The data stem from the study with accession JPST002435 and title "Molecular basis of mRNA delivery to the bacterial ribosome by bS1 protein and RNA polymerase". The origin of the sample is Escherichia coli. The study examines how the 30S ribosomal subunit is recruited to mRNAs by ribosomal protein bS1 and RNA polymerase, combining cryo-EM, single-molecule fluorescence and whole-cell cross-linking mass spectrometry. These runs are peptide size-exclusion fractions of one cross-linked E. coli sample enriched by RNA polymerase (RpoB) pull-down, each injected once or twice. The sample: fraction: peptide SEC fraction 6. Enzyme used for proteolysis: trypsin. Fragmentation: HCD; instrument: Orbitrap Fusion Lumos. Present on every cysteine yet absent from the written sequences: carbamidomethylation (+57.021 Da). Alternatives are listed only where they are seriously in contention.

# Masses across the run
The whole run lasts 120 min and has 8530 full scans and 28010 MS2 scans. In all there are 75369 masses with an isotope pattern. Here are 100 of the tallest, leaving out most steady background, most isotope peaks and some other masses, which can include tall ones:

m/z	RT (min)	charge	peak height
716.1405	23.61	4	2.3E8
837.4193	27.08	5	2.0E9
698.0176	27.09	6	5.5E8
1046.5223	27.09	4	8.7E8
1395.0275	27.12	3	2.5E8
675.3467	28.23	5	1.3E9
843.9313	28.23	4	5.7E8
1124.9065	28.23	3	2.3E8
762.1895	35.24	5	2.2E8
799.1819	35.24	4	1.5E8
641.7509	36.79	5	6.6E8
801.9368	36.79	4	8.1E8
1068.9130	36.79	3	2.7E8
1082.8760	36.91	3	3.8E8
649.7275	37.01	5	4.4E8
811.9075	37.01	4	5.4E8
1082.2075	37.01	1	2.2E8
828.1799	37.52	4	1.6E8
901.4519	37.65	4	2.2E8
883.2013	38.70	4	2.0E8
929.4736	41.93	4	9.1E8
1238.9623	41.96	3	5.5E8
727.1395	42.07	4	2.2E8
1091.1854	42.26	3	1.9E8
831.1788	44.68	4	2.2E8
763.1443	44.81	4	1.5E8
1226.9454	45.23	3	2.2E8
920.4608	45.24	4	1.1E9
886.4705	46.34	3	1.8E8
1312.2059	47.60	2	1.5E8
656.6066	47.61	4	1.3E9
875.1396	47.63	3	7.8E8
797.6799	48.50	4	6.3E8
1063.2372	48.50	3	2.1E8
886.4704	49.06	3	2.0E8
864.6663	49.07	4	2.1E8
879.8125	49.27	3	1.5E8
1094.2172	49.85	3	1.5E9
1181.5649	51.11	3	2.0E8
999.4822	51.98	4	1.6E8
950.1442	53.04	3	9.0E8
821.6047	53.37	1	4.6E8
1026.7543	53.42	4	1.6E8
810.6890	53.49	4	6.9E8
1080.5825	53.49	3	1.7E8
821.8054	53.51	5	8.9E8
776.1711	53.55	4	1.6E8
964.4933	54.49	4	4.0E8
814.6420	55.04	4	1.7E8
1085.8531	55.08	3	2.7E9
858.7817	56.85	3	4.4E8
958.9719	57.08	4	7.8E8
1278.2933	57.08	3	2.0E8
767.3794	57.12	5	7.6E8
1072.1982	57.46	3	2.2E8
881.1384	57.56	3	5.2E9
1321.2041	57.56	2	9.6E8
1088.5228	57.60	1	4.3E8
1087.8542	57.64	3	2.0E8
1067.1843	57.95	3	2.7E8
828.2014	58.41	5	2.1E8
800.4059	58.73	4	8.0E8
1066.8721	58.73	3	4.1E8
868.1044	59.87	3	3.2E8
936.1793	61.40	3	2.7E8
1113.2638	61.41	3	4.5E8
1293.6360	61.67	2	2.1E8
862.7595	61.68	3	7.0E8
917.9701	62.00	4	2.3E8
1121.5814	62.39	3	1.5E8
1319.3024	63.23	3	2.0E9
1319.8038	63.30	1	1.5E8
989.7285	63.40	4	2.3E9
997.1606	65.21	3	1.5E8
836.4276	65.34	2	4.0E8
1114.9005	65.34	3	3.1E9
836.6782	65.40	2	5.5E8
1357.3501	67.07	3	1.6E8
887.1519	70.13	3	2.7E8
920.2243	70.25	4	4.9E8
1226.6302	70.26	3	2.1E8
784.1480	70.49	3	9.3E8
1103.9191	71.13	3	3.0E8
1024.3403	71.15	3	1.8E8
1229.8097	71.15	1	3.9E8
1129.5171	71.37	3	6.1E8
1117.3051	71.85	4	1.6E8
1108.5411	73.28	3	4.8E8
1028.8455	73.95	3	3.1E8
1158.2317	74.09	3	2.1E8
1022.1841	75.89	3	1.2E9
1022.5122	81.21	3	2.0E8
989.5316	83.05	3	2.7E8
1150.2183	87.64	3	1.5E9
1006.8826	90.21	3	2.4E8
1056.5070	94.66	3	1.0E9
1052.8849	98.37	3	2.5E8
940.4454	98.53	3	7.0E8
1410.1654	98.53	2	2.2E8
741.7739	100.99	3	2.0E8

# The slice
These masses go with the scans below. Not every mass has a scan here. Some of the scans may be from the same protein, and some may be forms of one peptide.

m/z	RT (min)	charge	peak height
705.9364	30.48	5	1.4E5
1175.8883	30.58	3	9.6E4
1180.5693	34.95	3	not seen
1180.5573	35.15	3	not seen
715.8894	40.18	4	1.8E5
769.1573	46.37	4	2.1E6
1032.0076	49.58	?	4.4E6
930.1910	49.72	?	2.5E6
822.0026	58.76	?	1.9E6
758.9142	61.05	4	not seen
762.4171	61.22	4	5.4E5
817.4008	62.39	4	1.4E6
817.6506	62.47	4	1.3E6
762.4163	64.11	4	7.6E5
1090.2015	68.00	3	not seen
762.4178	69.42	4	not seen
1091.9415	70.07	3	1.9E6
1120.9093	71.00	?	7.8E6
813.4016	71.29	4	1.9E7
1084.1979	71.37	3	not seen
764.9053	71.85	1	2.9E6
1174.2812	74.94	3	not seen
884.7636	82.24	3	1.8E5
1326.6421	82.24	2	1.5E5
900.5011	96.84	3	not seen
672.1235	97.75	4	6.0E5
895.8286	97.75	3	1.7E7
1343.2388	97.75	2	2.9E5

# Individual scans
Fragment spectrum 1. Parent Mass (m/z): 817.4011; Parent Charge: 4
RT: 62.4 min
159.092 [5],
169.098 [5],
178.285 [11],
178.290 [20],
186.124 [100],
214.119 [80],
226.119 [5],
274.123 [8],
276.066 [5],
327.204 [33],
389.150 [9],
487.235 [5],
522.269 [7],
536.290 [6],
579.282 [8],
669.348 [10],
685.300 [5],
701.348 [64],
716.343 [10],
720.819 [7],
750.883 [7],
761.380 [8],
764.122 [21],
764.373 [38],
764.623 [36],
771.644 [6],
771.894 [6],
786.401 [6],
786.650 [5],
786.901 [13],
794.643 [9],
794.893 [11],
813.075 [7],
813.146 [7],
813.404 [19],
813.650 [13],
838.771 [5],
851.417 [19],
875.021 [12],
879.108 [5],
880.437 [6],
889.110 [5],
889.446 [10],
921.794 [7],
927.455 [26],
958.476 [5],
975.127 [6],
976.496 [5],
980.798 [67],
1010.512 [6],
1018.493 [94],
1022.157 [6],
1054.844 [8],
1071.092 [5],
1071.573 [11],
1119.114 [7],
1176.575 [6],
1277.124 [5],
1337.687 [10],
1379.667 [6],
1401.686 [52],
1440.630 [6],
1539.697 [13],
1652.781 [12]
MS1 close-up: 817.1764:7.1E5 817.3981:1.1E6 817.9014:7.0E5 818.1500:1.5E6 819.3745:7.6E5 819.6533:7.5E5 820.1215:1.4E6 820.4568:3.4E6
Putative peptide: NVICDIDGVLMHDNVAVPGAAEFLHGIM(+15.99)DK
Confidence: fairly confident
From: Ribonucleotide monophosphatase NagD (nagD, P0AF25)
Ion assignments: 186.12 = a2, 214.12 = b2, 226.12 = PGA internal, 274.12 = IC internal, 276.07 = CD internal, 327.20 = b3, 389.15 = ICD internal, 487.24 = b4, 579.28 = y5, 669.35 = y13-CH4SO^2+, 701.35 = y13^2+, 716.34 = y6, 750.88 = y14^2+, 764.12 = y28^4+, 764.37 = y28^4+ iso1, 764.62 = y28^4+ iso2, 786.40 = y15^2+, 813.08 = y23^3+, 813.15 = parent-NH3^4+, 813.40 = parent-NH3^4+ iso1, 813.65 = parent-NH3^4+ iso2, 851.42 = y24^3+, 889.11 = y25^3+, 889.45 = y25^3+ iso1, 927.46 = y26^3+, 958.48 = y8-H2O, 976.50 = y8, 980.80 = y27^3+, 1018.49 = y28^3+, 1176.58 = y10, 1337.69 = y13-CH4SO, 1401.69 = y13

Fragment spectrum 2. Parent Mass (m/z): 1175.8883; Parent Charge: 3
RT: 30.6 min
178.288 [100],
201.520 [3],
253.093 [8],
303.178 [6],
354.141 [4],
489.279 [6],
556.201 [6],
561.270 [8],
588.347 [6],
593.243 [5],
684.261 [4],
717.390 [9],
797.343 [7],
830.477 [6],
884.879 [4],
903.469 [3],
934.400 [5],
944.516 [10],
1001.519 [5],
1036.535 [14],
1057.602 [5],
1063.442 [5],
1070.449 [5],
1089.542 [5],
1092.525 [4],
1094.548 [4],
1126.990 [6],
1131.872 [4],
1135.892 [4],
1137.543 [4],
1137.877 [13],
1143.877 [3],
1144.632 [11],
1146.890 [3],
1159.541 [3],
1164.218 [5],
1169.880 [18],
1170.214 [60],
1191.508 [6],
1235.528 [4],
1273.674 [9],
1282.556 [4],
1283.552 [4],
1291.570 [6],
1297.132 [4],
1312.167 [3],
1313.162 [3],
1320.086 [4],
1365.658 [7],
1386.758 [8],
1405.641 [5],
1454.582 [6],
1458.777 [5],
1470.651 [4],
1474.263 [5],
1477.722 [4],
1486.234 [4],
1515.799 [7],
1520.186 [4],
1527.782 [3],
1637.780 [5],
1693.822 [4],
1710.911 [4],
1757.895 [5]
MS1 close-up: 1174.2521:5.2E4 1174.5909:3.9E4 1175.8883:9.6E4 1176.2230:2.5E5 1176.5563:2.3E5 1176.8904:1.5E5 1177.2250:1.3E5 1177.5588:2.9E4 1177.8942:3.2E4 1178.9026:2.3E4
Putative peptide: DHTSDQLHEEFDAKDNQELESLNIEVSVAGR
Confidence: confident
From: Lysine--tRNA ligase, heat inducible (lysU, P0A8N6)
Ion assignments: 253.09 = b2, 303.18 = y3, 354.14 = b3, 489.28 = y5, 556.20 = b5, 588.35 = y6, 684.26 = b6, 717.39 = y7, 797.34 = b7, 830.48 = y8, 884.88 = b15^2+, 934.40 = b8, 944.52 = y9, 1036.54 = y19^2+, 1057.60 = y10, 1063.44 = b9, 1070.45 = b18^2+, 1126.99 = b19^2+, 1137.54 = y30^3+, 1137.88 = y30^3+ iso1, 1144.63 = y11, 1169.88 = parent-H2O^3+, 1170.21 = parent-NH3^3+, 1191.51 = b20^2+, 1273.67 = y12, 1282.56 = b22-H2O^2+, 1291.57 = b22^2+, 1386.76 = y13, 1454.58 = b12, 1515.80 = y14, 1757.90 = y16

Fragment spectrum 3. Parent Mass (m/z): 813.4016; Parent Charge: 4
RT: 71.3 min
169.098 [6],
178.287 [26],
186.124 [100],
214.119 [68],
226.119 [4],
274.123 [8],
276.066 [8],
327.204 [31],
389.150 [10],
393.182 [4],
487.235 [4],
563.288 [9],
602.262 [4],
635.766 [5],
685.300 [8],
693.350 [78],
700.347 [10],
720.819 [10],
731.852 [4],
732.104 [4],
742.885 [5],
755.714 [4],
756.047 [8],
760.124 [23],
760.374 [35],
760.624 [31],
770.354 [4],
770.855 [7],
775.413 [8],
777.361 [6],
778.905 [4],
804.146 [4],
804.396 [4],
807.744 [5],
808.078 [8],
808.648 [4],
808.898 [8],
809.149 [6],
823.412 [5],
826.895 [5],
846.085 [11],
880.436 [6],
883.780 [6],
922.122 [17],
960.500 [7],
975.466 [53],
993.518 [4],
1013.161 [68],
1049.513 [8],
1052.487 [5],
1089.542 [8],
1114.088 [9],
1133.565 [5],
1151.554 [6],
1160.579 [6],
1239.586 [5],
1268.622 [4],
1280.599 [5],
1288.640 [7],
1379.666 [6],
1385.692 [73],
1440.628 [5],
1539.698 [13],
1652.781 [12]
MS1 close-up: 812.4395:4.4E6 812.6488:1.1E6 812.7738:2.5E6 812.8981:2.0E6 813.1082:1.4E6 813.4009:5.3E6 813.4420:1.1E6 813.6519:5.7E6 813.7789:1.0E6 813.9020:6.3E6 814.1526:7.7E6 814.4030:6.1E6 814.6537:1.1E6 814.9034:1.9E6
Against scan 1, this peptide measures about 16.00 Da lighter. Shared peaks include scan 1's b2, b3 and b4. Moved by the same mass: that scan's y5 to 563.29, y6 to 700.35, y8 to 960.50, y10 to 1160.58, y13 to 1385.69.
Putative peptide: NVICDIDGVLMHDNVAVPGAAEFLHGIMDK
Confidence: confident
From: Ribonucleotide monophosphatase NagD (nagD, P0AF25)
Ion assignments: 186.12 = a2, 214.12 = b2, 226.12 = PGA internal, 274.12 = IC internal, 276.07 = CD internal, 327.20 = b3, 389.15 = ICD internal, 393.18 = y3, 487.24 = b4, 563.29 = y5, 602.26 = b5, 693.35 = y13^2+, 700.35 = y6, 731.85 = y27^4+, 732.10 = y27^4+ iso1, 742.89 = y14^2+, 755.71 = y21^3+, 756.05 = y21^3+ iso1, 760.12 = y28^4+, 760.37 = y28^4+ iso1, 760.62 = y28^4+ iso2, 807.74 = y23^3+, 808.08 = y23^3+ iso1, 808.90 = parent-H2O^4+, 809.15 = parent-NH3^4+, 846.09 = y24^3+, 883.78 = y25^3+, 922.12 = y26^3+, 960.50 = y8, 975.47 = y27^3+, 1013.16 = y28^3+, 1089.54 = y9, 1160.58 = y10, 1268.62 = y24^2+, 1288.64 = y12, 1385.69 = y13

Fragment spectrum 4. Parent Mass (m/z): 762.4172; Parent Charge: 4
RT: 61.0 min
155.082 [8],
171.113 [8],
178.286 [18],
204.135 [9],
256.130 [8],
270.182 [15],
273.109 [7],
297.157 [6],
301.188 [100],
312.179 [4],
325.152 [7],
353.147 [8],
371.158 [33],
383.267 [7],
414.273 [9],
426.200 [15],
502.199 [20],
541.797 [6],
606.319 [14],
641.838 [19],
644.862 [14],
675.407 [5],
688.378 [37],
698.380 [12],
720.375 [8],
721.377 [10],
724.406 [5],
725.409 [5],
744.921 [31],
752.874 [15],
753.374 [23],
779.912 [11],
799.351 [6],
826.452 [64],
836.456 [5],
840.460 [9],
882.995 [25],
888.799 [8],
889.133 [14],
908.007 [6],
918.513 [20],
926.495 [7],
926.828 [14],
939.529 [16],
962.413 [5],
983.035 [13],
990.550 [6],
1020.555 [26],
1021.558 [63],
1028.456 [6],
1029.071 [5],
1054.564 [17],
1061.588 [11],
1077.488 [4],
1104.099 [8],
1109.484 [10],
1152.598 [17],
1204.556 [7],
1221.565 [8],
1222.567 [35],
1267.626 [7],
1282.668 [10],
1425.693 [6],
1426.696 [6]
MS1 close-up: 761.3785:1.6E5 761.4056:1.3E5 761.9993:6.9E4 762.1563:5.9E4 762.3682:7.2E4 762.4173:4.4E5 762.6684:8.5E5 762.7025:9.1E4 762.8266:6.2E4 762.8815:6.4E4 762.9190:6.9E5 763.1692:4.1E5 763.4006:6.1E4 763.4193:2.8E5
Putative peptide: VAVIGGGNTAVE(+14.02)EALYLSNIASEVHLIHR
Confidence: fairly confident
From: Thioredoxin reductase (trxB, P0A9P5)
Ion assignments: 171.11 = b2, 270.18 = b3, 312.18 = y2, 383.27 = b4, 644.86 = y11^2+, 675.41 = y5, 688.38 = y12^2+, 744.92 = y13^2+, 826.45 = y14^2+, 840.46 = b10, 883.00 = y15^2+, 888.80 = y25^3+, 889.13 = y25^3+ iso1, 918.51 = y16^2+, 926.50 = y26^3+, 926.83 = y26^3+ iso1, 939.53 = b11, 983.04 = y17^2+, 990.55 = y8, 1054.56 = y18^2+, 1061.59 = y9, 1104.10 = y19^2+, 1282.67 = b14

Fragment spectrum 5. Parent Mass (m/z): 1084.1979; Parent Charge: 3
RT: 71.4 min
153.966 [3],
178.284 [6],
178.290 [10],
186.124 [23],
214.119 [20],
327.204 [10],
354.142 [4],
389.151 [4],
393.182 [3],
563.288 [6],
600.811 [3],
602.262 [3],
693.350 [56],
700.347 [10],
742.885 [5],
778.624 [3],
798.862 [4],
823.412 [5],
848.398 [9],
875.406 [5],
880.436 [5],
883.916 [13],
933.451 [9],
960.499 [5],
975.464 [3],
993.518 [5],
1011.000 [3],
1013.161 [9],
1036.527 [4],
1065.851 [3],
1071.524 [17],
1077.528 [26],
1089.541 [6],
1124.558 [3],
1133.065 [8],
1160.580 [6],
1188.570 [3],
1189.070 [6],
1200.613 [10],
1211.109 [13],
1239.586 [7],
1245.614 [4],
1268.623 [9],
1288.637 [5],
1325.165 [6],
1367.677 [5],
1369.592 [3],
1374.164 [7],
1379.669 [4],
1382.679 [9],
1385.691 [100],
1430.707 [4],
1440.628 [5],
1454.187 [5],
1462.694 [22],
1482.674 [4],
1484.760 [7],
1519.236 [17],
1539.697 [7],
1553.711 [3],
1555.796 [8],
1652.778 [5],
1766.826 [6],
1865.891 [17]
Same neutral mass as scan 3, at another charge and at about the same time. Shared peaks include scan 3's y10, y12, y13, y13^2+, y14^2+, y24^2+, y27^3+ and y28^3+.
Putative peptide: NVICDIDGVLMHDNVAVPGAAEFLHGIMDK
Confidence: confident
From: Ribonucleotide monophosphatase NagD (nagD, P0AF25)
Ion assignments: 186.12 = a2, 214.12 = b2, 327.20 = b3, 389.15 = ICD internal, 393.18 = y3, 563.29 = y5, 602.26 = b5, 693.35 = y13^2+, 700.35 = y6, 742.89 = y14^2+, 798.86 = b14^2+, 848.40 = b15^2+, 875.41 = b16-NH3^2+, 883.92 = b16^2+, 933.45 = b17^2+, 960.50 = y8, 975.46 = y27^3+, 1011.00 = y19^2+, 1013.16 = y28^3+, 1071.52 = y9-H2O, 1089.54 = y9, 1124.56 = y21-NH3^2+, 1133.07 = y21^2+, 1160.58 = y10, 1211.11 = y23^2+, 1268.62 = y24^2+, 1288.64 = y12, 1325.17 = y25^2+, 1367.68 = y13-H2O, 1374.16 = y26-NH3^2+, 1382.68 = y26^2+, 1385.69 = y13, 1454.19 = y27-NH3^2+, 1462.69 = y27^2+, 1482.67 = b13, 1484.76 = y14, 1519.24 = y28^2+, 1555.80 = y15, 1766.83 = b16, 1865.89 = b17

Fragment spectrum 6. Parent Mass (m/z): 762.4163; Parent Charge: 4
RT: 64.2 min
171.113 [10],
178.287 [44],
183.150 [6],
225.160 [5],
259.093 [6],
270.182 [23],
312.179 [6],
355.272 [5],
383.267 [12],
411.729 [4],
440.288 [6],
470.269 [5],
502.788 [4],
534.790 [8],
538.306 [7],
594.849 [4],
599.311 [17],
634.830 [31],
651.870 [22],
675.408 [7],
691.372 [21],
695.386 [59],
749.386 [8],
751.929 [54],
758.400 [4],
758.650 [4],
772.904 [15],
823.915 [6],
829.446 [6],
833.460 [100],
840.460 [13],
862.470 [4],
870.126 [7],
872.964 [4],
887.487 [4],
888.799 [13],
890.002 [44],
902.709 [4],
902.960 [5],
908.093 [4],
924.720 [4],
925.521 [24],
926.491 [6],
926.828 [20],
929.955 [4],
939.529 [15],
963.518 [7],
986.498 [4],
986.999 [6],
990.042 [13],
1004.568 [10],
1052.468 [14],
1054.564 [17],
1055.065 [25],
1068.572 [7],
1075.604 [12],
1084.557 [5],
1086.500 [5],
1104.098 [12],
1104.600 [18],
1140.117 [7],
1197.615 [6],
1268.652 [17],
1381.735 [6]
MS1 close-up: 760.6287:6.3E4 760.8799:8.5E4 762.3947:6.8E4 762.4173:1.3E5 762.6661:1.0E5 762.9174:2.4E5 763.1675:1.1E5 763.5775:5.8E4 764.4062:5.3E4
Same precursor as scan 4, but 3 min later. A modification may sit on another residue here, which would move the fragments between the two sites. The peaks in common include scan 4's b10, b11, y2, y5, y18^2+, y19^2+, y25^3+ and y26^3+.
Putative peptide: VAVIGGGNTAVEEALYLSNIASE(+14.02)VHLIHR
Confidence: fairly confident
From: Thioredoxin reductase (trxB, P0A9P5)
Ion assignments: 171.11 = b2, 259.09 = EE internal, 270.18 = b3, 312.18 = y2, 355.27 = a4, 383.27 = b4, 440.29 = b5, 502.79 = y8^2+, 538.31 = y9^2+, 594.85 = y10^2+, 651.87 = y11^2+, 675.41 = y5, 695.39 = y12^2+, 751.93 = y13^2+, 833.46 = y14^2+, 840.46 = b10, 888.80 = y25^3+, 890.00 = y15^2+, 925.52 = y16^2+, 926.49 = y26^3+, 939.53 = b11, 990.04 = y17^2+, 1004.57 = y8, 1054.56 = y18^2+, 1055.07 = y18^2+ iso1, 1068.57 = b12, 1075.60 = y9, 1104.10 = y19^2+, 1104.60 = y19^2+ iso1, 1197.62 = b13, 1268.65 = b14, 1381.74 = b15

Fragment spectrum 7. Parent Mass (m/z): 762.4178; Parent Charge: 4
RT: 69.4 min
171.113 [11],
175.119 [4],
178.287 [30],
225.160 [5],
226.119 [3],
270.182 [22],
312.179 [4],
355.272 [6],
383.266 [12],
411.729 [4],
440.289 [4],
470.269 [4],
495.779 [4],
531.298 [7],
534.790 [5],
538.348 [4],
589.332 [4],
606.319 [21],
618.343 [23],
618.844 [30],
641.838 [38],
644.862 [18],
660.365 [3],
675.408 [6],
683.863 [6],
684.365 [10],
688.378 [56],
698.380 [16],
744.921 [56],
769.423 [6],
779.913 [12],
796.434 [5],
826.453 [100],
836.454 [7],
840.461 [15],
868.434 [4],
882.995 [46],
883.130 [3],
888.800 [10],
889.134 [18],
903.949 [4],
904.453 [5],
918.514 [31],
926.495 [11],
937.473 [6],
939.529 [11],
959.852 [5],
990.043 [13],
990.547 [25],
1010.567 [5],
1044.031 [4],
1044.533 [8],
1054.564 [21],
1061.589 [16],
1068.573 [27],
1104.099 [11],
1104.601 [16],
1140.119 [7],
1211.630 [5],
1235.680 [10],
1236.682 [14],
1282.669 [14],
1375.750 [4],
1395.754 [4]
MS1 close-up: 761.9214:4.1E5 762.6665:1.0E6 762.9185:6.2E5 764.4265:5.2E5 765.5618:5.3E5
Same precursor as scan 4, but 8 min later. A modification may sit on another residue here, which would move the fragments between the two sites. Shared peaks include scan 4's y13^2+, y14^2+, y15^2+, y16^2+, y18^2+, y19^2+, y25^3+ and y26^3+.
Putative peptide: VAVIGGGNTAVEE(+14.02)ALYLSNIASEVHLIHR
Confidence: fairly confident
From: Thioredoxin reductase (trxB, P0A9P5)
Ion assignments: 171.11 = b2, 175.12 = y1, 270.18 = b3, 312.18 = y2, 355.27 = a4, 383.27 = b4, 440.29 = b5, 495.78 = y8^2+, 531.30 = y9^2+, 538.35 = y4, 644.86 = y11^2+, 660.37 = y17^3+, 675.41 = y5, 688.38 = y12^2+, 744.92 = y13^2+, 769.42 = b9, 826.45 = y14^2+, 840.46 = b10, 883.00 = y15^2+, 888.80 = y25^3+, 889.13 = y25^3+ iso1, 918.51 = y16^2+, 926.50 = y26^3+, 939.53 = b11, 990.04 = y17^2+, 990.55 = y8, 1054.56 = y18^2+, 1061.59 = y9, 1068.57 = b12, 1104.10 = y19^2+, 1104.60 = y19^2+ iso1, 1211.63 = b13, 1282.67 = b14, 1375.75 = y12, 1395.75 = b15

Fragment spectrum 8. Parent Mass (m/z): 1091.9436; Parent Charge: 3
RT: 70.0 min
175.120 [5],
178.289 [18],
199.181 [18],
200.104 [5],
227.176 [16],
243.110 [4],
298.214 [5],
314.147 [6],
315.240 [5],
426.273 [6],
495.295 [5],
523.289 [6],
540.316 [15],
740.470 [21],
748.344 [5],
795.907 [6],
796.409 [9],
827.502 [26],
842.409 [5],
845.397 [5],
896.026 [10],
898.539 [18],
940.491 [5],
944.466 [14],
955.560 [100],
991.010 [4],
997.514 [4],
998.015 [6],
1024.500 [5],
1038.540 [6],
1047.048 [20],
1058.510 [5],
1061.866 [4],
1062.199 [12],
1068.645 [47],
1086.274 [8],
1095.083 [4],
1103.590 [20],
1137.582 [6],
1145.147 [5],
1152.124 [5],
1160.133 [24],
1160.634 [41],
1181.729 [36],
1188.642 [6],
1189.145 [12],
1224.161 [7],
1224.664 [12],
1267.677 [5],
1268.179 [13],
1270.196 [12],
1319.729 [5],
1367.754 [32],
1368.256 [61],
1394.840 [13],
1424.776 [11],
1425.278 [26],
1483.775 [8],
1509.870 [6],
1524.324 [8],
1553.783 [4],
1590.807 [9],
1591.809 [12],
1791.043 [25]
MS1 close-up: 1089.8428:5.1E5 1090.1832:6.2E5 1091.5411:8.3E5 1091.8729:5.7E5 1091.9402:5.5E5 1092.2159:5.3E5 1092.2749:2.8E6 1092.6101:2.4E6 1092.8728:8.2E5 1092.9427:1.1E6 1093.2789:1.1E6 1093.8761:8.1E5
Putative peptide: LIAQNPVSYNFHVPLADGGVLLGASPELLLR
Confidence: confident
From: Isochorismate synthase EntC (entC, P0AEJ3)
Ion assignments: 175.12 = y1, 199.18 = a2, 200.10 = AQ internal, 227.18 = b2, 243.11 = QN internal, 298.21 = b3, 314.15 = AQN internal, 426.27 = b4, 523.29 = b5-NH3, 540.32 = b5, 740.47 = y6, 827.50 = y7, 896.03 = y18^2+, 898.54 = y8, 940.49 = b17^2+, 955.56 = y9, 997.51 = b19^2+, 998.02 = b19^2+ iso1, 1038.54 = b20-NH3^2+, 1047.05 = b20^2+, 1068.65 = y10, 1086.27 = parent-NH3^3+, 1095.08 = b21-NH3^2+, 1103.59 = b21^2+, 1160.13 = b22^2+, 1160.63 = b22^2+ iso1, 1181.73 = y11, 1188.64 = b23^2+, 1189.15 = b23^2+ iso1, 1224.16 = b24^2+, 1224.66 = b24^2+ iso1, 1267.68 = b25^2+, 1268.18 = b25^2+ iso1, 1367.75 = y26^2+, 1368.26 = y26^2+ iso1, 1394.84 = y14, 1424.78 = y27^2+, 1425.28 = y27^2+ iso1, 1483.78 = b13, 1509.87 = y15, 1524.32 = y29^2+, 1791.04 = y18

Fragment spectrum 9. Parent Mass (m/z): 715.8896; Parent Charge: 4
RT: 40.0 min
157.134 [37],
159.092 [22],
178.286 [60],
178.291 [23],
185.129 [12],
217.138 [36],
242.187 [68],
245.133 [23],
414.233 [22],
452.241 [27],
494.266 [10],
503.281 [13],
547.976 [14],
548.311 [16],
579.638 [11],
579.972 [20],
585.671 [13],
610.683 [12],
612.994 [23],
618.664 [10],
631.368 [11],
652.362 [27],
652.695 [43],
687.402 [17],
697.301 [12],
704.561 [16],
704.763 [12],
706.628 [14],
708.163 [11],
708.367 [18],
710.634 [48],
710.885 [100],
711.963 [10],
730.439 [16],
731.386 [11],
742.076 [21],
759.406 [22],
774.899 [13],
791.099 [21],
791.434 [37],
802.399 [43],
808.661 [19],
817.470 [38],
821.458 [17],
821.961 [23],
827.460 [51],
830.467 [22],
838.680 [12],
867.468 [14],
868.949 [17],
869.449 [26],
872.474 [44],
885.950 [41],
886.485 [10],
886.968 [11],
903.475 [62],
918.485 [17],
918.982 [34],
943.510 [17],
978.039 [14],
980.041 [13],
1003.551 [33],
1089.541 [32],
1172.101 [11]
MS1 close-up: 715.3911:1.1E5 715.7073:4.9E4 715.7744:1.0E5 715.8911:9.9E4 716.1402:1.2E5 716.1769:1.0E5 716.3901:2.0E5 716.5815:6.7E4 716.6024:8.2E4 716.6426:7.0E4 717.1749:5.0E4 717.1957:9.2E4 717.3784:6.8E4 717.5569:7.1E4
Putative peptide: MIMLFTNSHTIRDVILFPAMRPQK as its M+1 isotope
Confidence: tentative
From: Lysine--tRNA ligase, heat inducible (lysU, P0A8N6), if the peptide is right
Ion assignments: 217.14 = a2, 245.13 = b2, 414.23 = y7^2+, 742.08 = y19^3+, 791.10 = y20^3+, 791.43 = y20^3+ iso1, 827.46 = y7, 872.47 = y22^3+, 886.97 = b15^2+, 943.51 = b16^2+

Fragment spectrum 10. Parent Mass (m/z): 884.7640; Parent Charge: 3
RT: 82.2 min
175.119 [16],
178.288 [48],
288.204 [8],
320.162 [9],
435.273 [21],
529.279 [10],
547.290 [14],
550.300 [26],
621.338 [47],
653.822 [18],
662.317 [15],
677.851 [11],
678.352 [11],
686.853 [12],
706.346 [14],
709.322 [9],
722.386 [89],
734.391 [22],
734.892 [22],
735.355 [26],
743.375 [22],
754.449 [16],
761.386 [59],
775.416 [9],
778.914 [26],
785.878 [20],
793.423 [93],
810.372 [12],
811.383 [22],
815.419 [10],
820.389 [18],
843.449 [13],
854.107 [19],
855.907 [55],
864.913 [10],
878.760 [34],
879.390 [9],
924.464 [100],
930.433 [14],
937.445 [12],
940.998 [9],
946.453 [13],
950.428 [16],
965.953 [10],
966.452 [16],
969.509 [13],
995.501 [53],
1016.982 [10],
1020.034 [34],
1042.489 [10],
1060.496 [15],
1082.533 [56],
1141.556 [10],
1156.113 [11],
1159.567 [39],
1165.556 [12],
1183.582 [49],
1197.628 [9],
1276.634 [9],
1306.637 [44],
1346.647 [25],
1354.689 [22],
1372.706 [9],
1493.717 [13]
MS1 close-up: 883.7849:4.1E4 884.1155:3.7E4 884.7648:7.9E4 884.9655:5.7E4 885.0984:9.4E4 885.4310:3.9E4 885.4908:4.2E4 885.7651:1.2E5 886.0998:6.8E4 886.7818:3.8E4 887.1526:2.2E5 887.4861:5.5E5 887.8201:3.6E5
Putative peptide: FATAGVDVPDSVFYTSAMATADFLR
Confidence: confident
From: Ribonucleotide monophosphatase NagD (nagD, P0AF25)
Ion assignments: 175.12 = y1, 288.20 = y2, 320.16 = b3, 435.27 = y3, 529.28 = b6-H2O, 547.29 = b6, 550.30 = y4, 621.34 = y5, 662.32 = b7, 709.32 = PDSVFY internal, 722.39 = y6, 743.38 = b8-H2O, 761.39 = b8, 775.42 = y7-H2O, 793.42 = y7, 878.76 = parent-H2O^3+, 924.46 = y8, 937.45 = y17-H2O^2+, 946.45 = y17^2+, 995.50 = y9, 1042.49 = b11-H2O, 1060.50 = b11, 1082.53 = y10, 1141.56 = b12-H2O, 1159.57 = b12, 1183.58 = y11, 1306.64 = b13, 1346.65 = y12, 1493.72 = y13

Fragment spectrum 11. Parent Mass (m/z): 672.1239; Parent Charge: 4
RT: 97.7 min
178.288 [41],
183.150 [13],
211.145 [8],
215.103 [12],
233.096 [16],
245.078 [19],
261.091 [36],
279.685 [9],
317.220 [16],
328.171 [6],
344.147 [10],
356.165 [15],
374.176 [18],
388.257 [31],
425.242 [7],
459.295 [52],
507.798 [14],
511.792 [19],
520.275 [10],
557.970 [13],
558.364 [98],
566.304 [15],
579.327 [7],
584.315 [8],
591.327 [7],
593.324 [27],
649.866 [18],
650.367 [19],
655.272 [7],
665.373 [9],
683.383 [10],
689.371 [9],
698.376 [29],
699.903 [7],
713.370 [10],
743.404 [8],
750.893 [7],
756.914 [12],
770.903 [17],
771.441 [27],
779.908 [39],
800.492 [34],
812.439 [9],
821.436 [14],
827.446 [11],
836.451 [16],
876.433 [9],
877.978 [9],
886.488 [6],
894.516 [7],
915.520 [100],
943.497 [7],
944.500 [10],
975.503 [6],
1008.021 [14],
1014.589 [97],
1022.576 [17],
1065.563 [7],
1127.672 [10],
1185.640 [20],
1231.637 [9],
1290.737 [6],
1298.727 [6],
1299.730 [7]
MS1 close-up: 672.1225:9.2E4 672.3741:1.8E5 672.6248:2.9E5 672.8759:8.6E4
Putative peptide: EMLPIVDKPMIQYIVDEIVAAGIK
Confidence: confident
From: UTP--glucose-1-phosphate uridylyltransferase (galF, P0AAB7)
Ion assignments: 183.15 = LP-CO internal, 211.15 = LP internal, 215.10 = VD internal, 233.10 = a2, 245.08 = DE internal, 261.09 = b2, 279.69 = y6^2+, 317.22 = y3, 344.15 = VDE internal, 356.17 = b3-H2O, 374.18 = b3, 388.26 = y4, 425.24 = PIVD internal, 459.30 = y5, 507.80 = y10^2+, 558.36 = y6, 566.30 = b5-H2O, 584.32 = b5, 665.37 = b6-H2O, 683.38 = b6, 689.37 = b12-H2O^2+, 698.38 = b12^2+, 770.90 = b13-H2O^2+, 771.44 = y21^3+, 779.91 = b13^2+, 800.49 = y8, 827.45 = b14-H2O^2+, 836.45 = b14^2+, 915.52 = y9, 943.50 = b16^2+, 1008.02 = b17^2+, 1014.59 = y10, 1127.67 = y11, 1290.74 = y12

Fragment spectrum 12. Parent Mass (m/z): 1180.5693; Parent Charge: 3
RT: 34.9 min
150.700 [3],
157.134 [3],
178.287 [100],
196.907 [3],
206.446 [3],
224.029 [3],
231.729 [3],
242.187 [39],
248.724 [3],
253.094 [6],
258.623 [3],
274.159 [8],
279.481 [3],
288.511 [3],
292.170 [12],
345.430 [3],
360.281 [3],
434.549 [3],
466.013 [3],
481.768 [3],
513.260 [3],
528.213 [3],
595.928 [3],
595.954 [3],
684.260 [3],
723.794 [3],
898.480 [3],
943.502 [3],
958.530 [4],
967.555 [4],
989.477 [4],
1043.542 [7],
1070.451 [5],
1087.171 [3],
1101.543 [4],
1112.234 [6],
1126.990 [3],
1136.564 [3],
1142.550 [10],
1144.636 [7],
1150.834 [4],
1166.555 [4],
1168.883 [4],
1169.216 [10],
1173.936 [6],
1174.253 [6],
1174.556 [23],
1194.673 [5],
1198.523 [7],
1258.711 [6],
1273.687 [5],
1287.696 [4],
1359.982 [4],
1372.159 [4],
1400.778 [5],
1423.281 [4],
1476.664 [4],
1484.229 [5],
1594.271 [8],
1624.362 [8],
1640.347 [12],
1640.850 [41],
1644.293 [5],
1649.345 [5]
Putative peptide: DHTSDQLHEEFDAKDNQELE(+14.02)SLNIEVSVAGR
Confidence: doubtful
From: Lysine--tRNA ligase, heat inducible (lysU, P0A8N6), if the peptide is right
Ion assignments: 253.09 = b2, 684.26 = b6, 1043.54 = y19^2+, 1070.45 = b18^2+, 1126.99 = b19^2+, 1144.64 = y11, 1174.56 = parent-H2O^3+, 1198.52 = b20^2+, 1287.70 = y12, 1372.16 = y24^2+, 1400.78 = y13, 1476.66 = b25^2+, 1484.23 = y26-NH3^2+, 1640.85 = y15-NH3, 1644.29 = y29^2+

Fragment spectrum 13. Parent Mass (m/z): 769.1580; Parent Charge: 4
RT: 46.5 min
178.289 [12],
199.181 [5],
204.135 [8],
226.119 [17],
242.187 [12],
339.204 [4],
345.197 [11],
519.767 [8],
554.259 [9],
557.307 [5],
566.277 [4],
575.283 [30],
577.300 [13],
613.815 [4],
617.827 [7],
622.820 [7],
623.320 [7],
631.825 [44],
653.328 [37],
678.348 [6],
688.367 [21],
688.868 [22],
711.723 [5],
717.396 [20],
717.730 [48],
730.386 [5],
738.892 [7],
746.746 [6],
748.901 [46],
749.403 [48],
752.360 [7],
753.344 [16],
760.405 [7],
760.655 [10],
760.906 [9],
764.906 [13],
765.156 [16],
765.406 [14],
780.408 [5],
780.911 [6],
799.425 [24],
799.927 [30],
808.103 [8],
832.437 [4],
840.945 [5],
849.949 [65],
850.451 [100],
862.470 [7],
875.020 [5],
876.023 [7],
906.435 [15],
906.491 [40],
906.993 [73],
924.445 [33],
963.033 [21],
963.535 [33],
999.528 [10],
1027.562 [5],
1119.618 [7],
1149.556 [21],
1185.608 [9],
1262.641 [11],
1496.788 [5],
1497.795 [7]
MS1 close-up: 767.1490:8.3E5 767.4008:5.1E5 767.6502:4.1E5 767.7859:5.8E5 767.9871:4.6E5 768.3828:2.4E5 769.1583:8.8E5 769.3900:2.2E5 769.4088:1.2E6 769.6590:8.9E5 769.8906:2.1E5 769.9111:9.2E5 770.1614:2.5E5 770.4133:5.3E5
Putative peptide: SSELHVPSSPQLITTPTLWHLATPFEGK
Confidence: confident
From: Isochorismate synthase EntC (entC, P0AEJ3)
Ion assignments: 204.14 = y2, 226.12 = PQ internal, 339.20 = PQL internal, 554.26 = b5, 566.28 = b11-H2O^2+, 575.28 = b11^2+, 577.30 = y5, 622.82 = b12-H2O^2+, 623.32 = b12-H2O^2+ iso1, 631.83 = b12^2+, 653.33 = b6, 678.35 = y6, 688.37 = b13^2+, 688.87 = b13^2+ iso1, 717.40 = y19^3+, 717.73 = y19^3+ iso1, 738.89 = b14^2+, 748.90 = y13^2+, 749.40 = y13^2+ iso1, 764.91 = parent-NH3^4+, 765.16 = parent-NH3^4+ iso1, 765.41 = parent-NH3^4+ iso2, 780.41 = b15-H2O^2+, 780.91 = b15-H2O^2+ iso1, 799.43 = y14^2+, 799.93 = y14^2+ iso1, 840.95 = y15-H2O^2+, 849.95 = y15^2+, 850.45 = y15^2+ iso1, 862.47 = y8, 906.44 = b9-H2O, 906.49 = y16^2+, 906.99 = y16^2+ iso1, 924.45 = b9, 963.03 = y17^2+, 963.54 = y17^2+ iso1, 999.53 = y9, 1149.56 = b11, 1185.61 = y10, 1262.64 = b12, 1496.79 = y13, 1497.80 = y13 iso1

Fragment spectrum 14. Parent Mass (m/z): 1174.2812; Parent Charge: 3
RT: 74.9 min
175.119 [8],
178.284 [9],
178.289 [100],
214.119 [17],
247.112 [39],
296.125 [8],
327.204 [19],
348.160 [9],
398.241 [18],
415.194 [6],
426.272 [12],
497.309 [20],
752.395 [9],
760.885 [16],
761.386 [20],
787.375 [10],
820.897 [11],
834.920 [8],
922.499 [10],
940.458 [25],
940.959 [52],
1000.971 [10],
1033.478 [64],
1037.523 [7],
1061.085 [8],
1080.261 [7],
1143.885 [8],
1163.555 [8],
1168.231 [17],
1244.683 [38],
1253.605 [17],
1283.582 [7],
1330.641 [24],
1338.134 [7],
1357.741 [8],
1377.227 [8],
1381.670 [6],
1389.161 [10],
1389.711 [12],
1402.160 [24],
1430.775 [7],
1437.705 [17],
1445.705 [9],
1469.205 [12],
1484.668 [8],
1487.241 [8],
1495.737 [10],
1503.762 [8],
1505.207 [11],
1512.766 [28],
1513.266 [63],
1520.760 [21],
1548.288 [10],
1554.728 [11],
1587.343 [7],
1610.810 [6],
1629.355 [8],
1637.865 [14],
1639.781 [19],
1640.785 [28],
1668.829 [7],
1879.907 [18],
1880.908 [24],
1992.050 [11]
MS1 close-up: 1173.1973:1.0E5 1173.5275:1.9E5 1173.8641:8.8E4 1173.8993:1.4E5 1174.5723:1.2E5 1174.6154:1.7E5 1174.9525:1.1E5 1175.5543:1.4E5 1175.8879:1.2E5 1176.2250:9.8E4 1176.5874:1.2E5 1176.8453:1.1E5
Putative peptide: no peptide assigned

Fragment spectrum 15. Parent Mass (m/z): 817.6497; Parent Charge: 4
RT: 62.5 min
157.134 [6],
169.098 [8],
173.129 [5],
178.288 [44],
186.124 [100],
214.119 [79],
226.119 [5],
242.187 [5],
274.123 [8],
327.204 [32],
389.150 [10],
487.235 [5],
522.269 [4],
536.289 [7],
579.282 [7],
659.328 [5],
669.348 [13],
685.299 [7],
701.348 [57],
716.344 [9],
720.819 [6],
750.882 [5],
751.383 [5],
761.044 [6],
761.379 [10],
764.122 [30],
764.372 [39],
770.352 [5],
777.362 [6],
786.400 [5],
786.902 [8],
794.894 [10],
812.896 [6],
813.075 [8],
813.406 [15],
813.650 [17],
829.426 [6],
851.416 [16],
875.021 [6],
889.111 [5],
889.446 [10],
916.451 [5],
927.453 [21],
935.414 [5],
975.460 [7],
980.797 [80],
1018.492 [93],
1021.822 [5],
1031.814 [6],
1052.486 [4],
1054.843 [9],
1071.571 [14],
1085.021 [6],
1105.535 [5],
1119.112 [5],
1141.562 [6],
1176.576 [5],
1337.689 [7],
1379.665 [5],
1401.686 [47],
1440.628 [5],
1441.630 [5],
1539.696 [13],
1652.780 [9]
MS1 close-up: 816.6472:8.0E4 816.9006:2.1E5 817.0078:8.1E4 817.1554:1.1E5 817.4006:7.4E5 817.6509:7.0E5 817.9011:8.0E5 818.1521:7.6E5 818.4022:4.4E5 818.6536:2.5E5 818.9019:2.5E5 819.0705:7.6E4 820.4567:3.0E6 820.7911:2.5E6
Putative peptide: NVICDIDGVLMHDNVAVPGAAEFLHGIM(+15.99)DK as its M+1 isotope
Confidence: leaning
Next best: NVICDIDGVLMHDN(+0.98)VAVPGAAEFLHGIM(+15.99)DK - doubtful
Deamidation and a 13C precursor both add about 1 Da.
From: Ribonucleotide monophosphatase NagD (nagD, P0AF25)
Ion assignments under the best match: 186.12 = a2, 214.12 = b2, 226.12 = PGA internal, 274.12 = IC internal, 327.20 = b3, 389.15 = ICD internal, 487.24 = b4, 579.28 = y5, 669.35 = y13-CH4SO^2+, 701.35 = y13^2+, 716.34 = y6, 750.88 = y14^2+, 751.38 = y14^2+ iso1, 761.04 = y21^3+, 761.38 = y21^3+ iso1, 764.12 = y28^4+, 764.37 = y28^4+ iso1, 786.40 = y15^2+, 786.90 = y15^2+ iso1, 812.90 = parent-H2O^4+, 813.08 = y23^3+, 813.41 = y23^3+ iso1, 829.43 = y7, 851.42 = y24^3+, 889.11 = y25^3+, 889.45 = y25^3+ iso1, 927.45 = y26^3+, 980.80 = y27^3+, 1018.49 = y28^3+, 1105.54 = y9, 1176.58 = y10, 1337.69 = y13-CH4SO, 1401.69 = y13

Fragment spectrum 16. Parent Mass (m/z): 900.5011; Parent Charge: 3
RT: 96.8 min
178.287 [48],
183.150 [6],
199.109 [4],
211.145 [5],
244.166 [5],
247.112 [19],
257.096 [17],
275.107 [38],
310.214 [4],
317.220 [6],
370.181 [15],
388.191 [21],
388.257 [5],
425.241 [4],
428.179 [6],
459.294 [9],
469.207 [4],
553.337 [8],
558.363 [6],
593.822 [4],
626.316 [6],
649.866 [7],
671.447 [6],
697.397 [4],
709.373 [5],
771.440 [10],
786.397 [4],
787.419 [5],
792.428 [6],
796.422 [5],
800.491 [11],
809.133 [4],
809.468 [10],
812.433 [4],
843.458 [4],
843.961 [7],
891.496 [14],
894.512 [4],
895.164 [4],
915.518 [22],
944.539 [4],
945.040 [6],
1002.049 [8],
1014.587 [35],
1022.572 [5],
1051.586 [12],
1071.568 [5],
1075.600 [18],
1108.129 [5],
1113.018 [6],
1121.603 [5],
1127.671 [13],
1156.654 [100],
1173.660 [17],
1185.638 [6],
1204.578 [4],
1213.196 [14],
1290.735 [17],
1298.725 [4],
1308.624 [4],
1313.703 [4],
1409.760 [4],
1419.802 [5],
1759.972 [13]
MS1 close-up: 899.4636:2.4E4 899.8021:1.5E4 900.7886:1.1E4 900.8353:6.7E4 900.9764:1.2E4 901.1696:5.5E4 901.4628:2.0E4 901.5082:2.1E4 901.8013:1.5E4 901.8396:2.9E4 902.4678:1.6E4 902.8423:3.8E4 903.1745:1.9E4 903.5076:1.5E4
Against scan 11, the neutral mass is about 14.01 Da heavier. Recurring here: scan 11's y5, y6, y8, y9, y10, y11, y12 and y21^3+. Moved by the same mass, divided by the ion's charge: that scan's b2 to 275.11, b3 to 388.19, b6 to 697.40, b14^2+ to 843.46.
Putative peptide: E(+14.02)MLPIVDKPMIQYIVDEIVAAGIK
Confidence: fairly confident
From: UTP--glucose-1-phosphate uridylyltransferase (galF, P0AAB7)
Ion assignments: 183.15 = LP-CO internal, 211.15 = LP internal, 247.11 = a2, 257.10 = b2-H2O, 275.11 = b2, 310.21 = PIV internal, 317.22 = y3, 370.18 = b3-H2O, 388.19 = b3, 388.26 = y4, 425.24 = PIVD internal, 459.29 = y5, 553.34 = PIVDK internal, 558.36 = y6, 671.45 = y7, 697.40 = b6, 771.44 = y21^3+, 800.49 = y8, 809.13 = y22^3+, 809.47 = y22^3+ iso1, 843.46 = b14^2+, 843.96 = b14^2+ iso1, 915.52 = y9, 944.54 = y17^2+, 945.04 = y17^2+ iso1, 1002.05 = y18^2+, 1014.59 = y10, 1051.59 = y19^2+, 1071.57 = b18^2+, 1108.13 = y20^2+, 1127.67 = y11, 1156.65 = y21^2+, 1213.20 = y22^2+, 1290.74 = y12, 1409.76 = b12, 1759.97 = y16

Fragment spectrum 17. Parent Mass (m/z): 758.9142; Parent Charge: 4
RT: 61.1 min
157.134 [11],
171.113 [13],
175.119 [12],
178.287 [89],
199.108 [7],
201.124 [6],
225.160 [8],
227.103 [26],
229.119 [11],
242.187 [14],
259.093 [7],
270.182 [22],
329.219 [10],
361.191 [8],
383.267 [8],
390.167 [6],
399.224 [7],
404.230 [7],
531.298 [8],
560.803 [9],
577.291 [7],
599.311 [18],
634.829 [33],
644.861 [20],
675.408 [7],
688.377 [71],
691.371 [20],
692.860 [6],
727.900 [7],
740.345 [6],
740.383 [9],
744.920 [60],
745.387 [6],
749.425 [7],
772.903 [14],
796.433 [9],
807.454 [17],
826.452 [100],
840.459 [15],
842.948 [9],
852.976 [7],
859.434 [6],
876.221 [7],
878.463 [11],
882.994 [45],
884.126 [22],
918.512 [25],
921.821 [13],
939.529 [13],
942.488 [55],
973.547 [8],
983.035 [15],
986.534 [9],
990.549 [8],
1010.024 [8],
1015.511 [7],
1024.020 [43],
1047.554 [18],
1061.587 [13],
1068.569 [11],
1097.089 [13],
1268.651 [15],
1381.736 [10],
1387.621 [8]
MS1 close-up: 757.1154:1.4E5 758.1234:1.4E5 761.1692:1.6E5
Relative to scan 6, this peptide measures about 14.01 Da lighter. Recurring here: that scan's b3, b4, b10, b11, b12, b14, b15 and y5. Shifted by that mass, divided by the ion's charge: scan 6's y8 to 990.55, y9 to 1061.59, y9^2+ to 531.30, y11^2+ to 644.86, y12^2+ to 688.38.
Putative peptide: VAVIGGGNTAVEEALYLSNIASEVHLIHR
Confidence: confident
From: Thioredoxin reductase (trxB, P0A9P5)
Ion assignments: 171.11 = b2, 175.12 = y1, 201.12 = LS internal, 229.12 = VE internal, 242.19 = a3, 259.09 = EE internal, 270.18 = b3, 383.27 = b4, 531.30 = y9^2+, 644.86 = y11^2+, 675.41 = y5, 688.38 = y12^2+, 744.92 = y13^2+, 826.45 = y14^2+, 840.46 = b10, 882.99 = y15^2+, 884.13 = y25^3+, 918.51 = y16^2+, 921.82 = y26^3+, 939.53 = b11, 983.04 = y17^2+, 990.55 = y8, 1047.55 = y18^2+, 1061.59 = y9, 1068.57 = b12, 1097.09 = y19^2+, 1268.65 = b14, 1381.74 = b15

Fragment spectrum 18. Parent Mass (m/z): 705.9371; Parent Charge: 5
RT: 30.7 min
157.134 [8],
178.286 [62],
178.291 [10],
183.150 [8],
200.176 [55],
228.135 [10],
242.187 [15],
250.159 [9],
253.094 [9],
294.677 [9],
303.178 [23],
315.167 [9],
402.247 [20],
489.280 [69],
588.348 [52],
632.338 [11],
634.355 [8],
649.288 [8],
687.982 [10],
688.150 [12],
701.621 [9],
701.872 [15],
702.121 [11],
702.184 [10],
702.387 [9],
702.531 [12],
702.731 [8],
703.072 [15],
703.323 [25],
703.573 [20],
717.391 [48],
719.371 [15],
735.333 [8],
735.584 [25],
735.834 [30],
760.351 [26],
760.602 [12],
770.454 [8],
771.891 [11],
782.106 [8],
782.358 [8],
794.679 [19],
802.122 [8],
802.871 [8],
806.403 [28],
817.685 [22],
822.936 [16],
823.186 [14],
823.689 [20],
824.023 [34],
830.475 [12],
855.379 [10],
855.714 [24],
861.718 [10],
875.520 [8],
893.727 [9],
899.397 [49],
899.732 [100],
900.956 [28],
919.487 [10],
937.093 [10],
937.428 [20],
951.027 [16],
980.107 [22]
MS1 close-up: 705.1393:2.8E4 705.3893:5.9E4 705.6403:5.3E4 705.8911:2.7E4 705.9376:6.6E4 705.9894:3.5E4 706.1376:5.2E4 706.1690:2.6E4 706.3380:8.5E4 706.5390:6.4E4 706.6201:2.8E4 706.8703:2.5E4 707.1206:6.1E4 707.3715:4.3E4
The same neutral mass as scan 2, in a different charge state and at about the same time. The peaks in common include scan 2's b2, y3, y5, y6, y7 and y8.
Putative peptide: DHTSDQLHEEFDAKDNQELESLNIEVSVAGR
Confidence: fairly confident
From: Lysine--tRNA ligase, heat inducible (lysU, P0A8N6)
Ion assignments: 228.14 = VAG internal, 253.09 = b2, 294.68 = y6^2+, 303.18 = y3, 315.17 = DAK internal, 402.25 = y4, 489.28 = y5, 588.35 = y6, 702.53 = parent-NH3^5+, 702.73 = parent-NH3^5+ iso1, 717.39 = y7, 794.68 = b20^3+, 823.69 = b21^3+, 824.02 = b21^3+ iso1, 830.48 = y8, 899.40 = b23^3+, 899.73 = b23^3+ iso1, 937.09 = b24^3+, 937.43 = b24^3+ iso1, 980.11 = b25^3+

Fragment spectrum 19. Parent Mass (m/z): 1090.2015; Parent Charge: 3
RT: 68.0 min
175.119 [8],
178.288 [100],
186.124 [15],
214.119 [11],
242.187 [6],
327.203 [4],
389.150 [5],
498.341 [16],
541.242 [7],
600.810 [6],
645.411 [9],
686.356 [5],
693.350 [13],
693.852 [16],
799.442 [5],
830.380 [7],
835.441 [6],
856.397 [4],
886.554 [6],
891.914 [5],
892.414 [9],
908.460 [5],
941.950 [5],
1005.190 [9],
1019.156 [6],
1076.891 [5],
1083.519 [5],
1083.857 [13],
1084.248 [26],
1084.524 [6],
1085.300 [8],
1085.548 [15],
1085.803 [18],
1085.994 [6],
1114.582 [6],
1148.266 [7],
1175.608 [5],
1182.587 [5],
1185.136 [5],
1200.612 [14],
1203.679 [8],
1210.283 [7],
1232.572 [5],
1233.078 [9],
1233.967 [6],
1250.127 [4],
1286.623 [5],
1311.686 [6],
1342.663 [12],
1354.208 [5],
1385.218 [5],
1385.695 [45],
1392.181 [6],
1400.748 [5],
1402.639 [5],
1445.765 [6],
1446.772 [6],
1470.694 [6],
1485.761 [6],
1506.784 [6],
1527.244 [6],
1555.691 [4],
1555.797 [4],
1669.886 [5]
Putative peptide: NVICDIDGVLM(+15.99)HDNVAVPGAAEFLHGIMDK as its M+2 isotope
Confidence: tentative
From: Ribonucleotide monophosphatase NagD (nagD, P0AF25), if the peptide is right
Ion assignments: 186.12 = a2, 214.12 = b2, 327.20 = b3, 389.15 = ICD internal, 693.35 = y13^2+, 693.85 = y13^2+ iso1, 830.38 = b7, 856.40 = b15^2+, 891.91 = b16^2+, 892.41 = b16^2+ iso1, 1083.52 = parent-H2O^3+, 1083.86 = parent-NH3^3+, 1084.52 = y20^2+, 1182.59 = b11-CH4SO, 1385.70 = y13, 1470.69 = y27^2+, 1527.24 = y28^2+, 1555.80 = y15

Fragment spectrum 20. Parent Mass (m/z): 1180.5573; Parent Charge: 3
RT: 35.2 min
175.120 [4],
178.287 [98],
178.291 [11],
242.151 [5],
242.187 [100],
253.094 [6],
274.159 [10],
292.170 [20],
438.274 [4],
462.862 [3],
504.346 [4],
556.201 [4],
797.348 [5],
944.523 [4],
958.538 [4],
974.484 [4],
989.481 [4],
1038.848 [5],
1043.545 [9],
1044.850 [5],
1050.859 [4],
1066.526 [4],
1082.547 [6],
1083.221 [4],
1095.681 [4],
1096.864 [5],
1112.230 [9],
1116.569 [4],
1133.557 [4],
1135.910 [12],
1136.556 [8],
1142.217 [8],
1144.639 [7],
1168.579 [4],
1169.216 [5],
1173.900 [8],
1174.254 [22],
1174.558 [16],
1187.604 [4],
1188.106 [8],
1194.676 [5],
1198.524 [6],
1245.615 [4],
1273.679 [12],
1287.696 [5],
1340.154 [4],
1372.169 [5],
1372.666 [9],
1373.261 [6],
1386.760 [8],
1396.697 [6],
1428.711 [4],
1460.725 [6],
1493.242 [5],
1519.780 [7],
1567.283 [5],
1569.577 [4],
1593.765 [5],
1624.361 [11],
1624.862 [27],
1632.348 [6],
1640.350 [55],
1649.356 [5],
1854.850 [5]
Putative peptide: DHTSDQLHEEFDAKDNQE(+14.02)LESLNIEVSVAGR
Confidence: doubtful
Next best: DHTSDQLHEEFDAKD(+14.02)NQELESLNIEVSVAGR - doubtful
The peaks do not settle the modification site.
From: Lysine--tRNA ligase, heat inducible (lysU, P0A8N6), if the peptide is right
Ion assignments under the best match: 175.12 = y1, 253.09 = b2, 556.20 = b5, 797.35 = b7, 944.52 = y9, 1043.55 = y19^2+, 1142.22 = y30^3+, 1144.64 = y11, 1174.56 = parent-H2O^3+, 1198.52 = b20^2+, 1273.68 = y12, 1372.17 = y24^2+, 1372.67 = y24^2+ iso1, 1386.76 = y13, 1428.71 = y25^2+, 1593.77 = y28^2+

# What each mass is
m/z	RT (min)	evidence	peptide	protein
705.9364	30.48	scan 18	DHTSDQLHEEFDAKDNQELESLNIEVSVAGR	lysU
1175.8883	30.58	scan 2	DHTSDQLHEEFDAKDNQELESLNIEVSVAGR	lysU
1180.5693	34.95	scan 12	DHTSDQLHEEFDAKDNQELE(+14.02)SLNIEVSVAGR (only a guess)	lysU, if the peptide is right
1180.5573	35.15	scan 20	DHTSDQLHEEFDAKDNQE(+14.02)LESLNIEVSVAGR (only a guess)	lysU, if the peptide is right
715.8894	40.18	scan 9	MIMLFTNSHTIRDVILFPAMRPQK as its M+1 isotope (only a guess)	lysU, if the peptide is right
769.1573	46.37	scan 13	SSELHVPSSPQLITTPTLWHLATPFEGK	entC
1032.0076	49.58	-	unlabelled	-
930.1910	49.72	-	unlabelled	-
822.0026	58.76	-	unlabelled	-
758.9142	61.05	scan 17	VAVIGGGNTAVEEALYLSNIASEVHLIHR	trxB
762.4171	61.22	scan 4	VAVIGGGNTAVE(+14.02)EALYLSNIASEVHLIHR	trxB
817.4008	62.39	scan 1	NVICDIDGVLMHDNVAVPGAAEFLHGIM(+15.99)DK	nagD
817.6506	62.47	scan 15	NVICDIDGVLMHDNVAVPGAAEFLHGIM(+15.99)DK as its M+1 isotope (uncertain)	nagD
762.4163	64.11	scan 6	VAVIGGGNTAVEEALYLSNIASE(+14.02)VHLIHR	trxB
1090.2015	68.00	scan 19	NVICDIDGVLM(+15.99)HDNVAVPGAAEFLHGIMDK as its M+2 isotope (uncertain)	nagD, if the peptide is right
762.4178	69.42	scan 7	VAVIGGGNTAVEE(+14.02)ALYLSNIASEVHLIHR	trxB
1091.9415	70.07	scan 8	LIAQNPVSYNFHVPLADGGVLLGASPELLLR	entC
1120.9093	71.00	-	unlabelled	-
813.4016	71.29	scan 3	NVICDIDGVLMHDNVAVPGAAEFLHGIMDK	nagD
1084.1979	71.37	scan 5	NVICDIDGVLMHDNVAVPGAAEFLHGIMDK	nagD
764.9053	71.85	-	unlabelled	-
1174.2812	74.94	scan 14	unlabelled	-
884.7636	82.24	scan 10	FATAGVDVPDSVFYTSAMATADFLR	nagD
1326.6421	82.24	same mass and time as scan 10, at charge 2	FATAGVDVPDSVFYTSAMATADFLR	nagD
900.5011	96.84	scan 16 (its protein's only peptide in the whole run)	E(+14.02)MLPIVDKPMIQYIVDEIVAAGIK	galF (rests on one peptide)
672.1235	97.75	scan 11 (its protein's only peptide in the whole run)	EMLPIVDKPMIQYIVDEIVAAGIK	galF (rests on one peptide)
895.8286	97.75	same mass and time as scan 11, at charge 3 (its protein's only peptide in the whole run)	EMLPIVDKPMIQYIVDEIVAAGIK	galF (rests on one peptide)
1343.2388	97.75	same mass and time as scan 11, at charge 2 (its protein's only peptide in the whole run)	EMLPIVDKPMIQYIVDEIVAAGIK	galF (rests on one peptide)

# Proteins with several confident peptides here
- Scans 1, 3, 5, 10 and 15: 2 peptides of Ribonucleotide monophosphatase NagD (nagD, P0AF25). These scans cover residues 5-34 and 56-80 of its 250 residues. Scan 19 may belong here too.
- Scans 8 and 13: 2 peptides of Isochorismate synthase EntC (entC, P0AEJ3). These scans cover residues 171-201 and 257-284 of its 391 residues.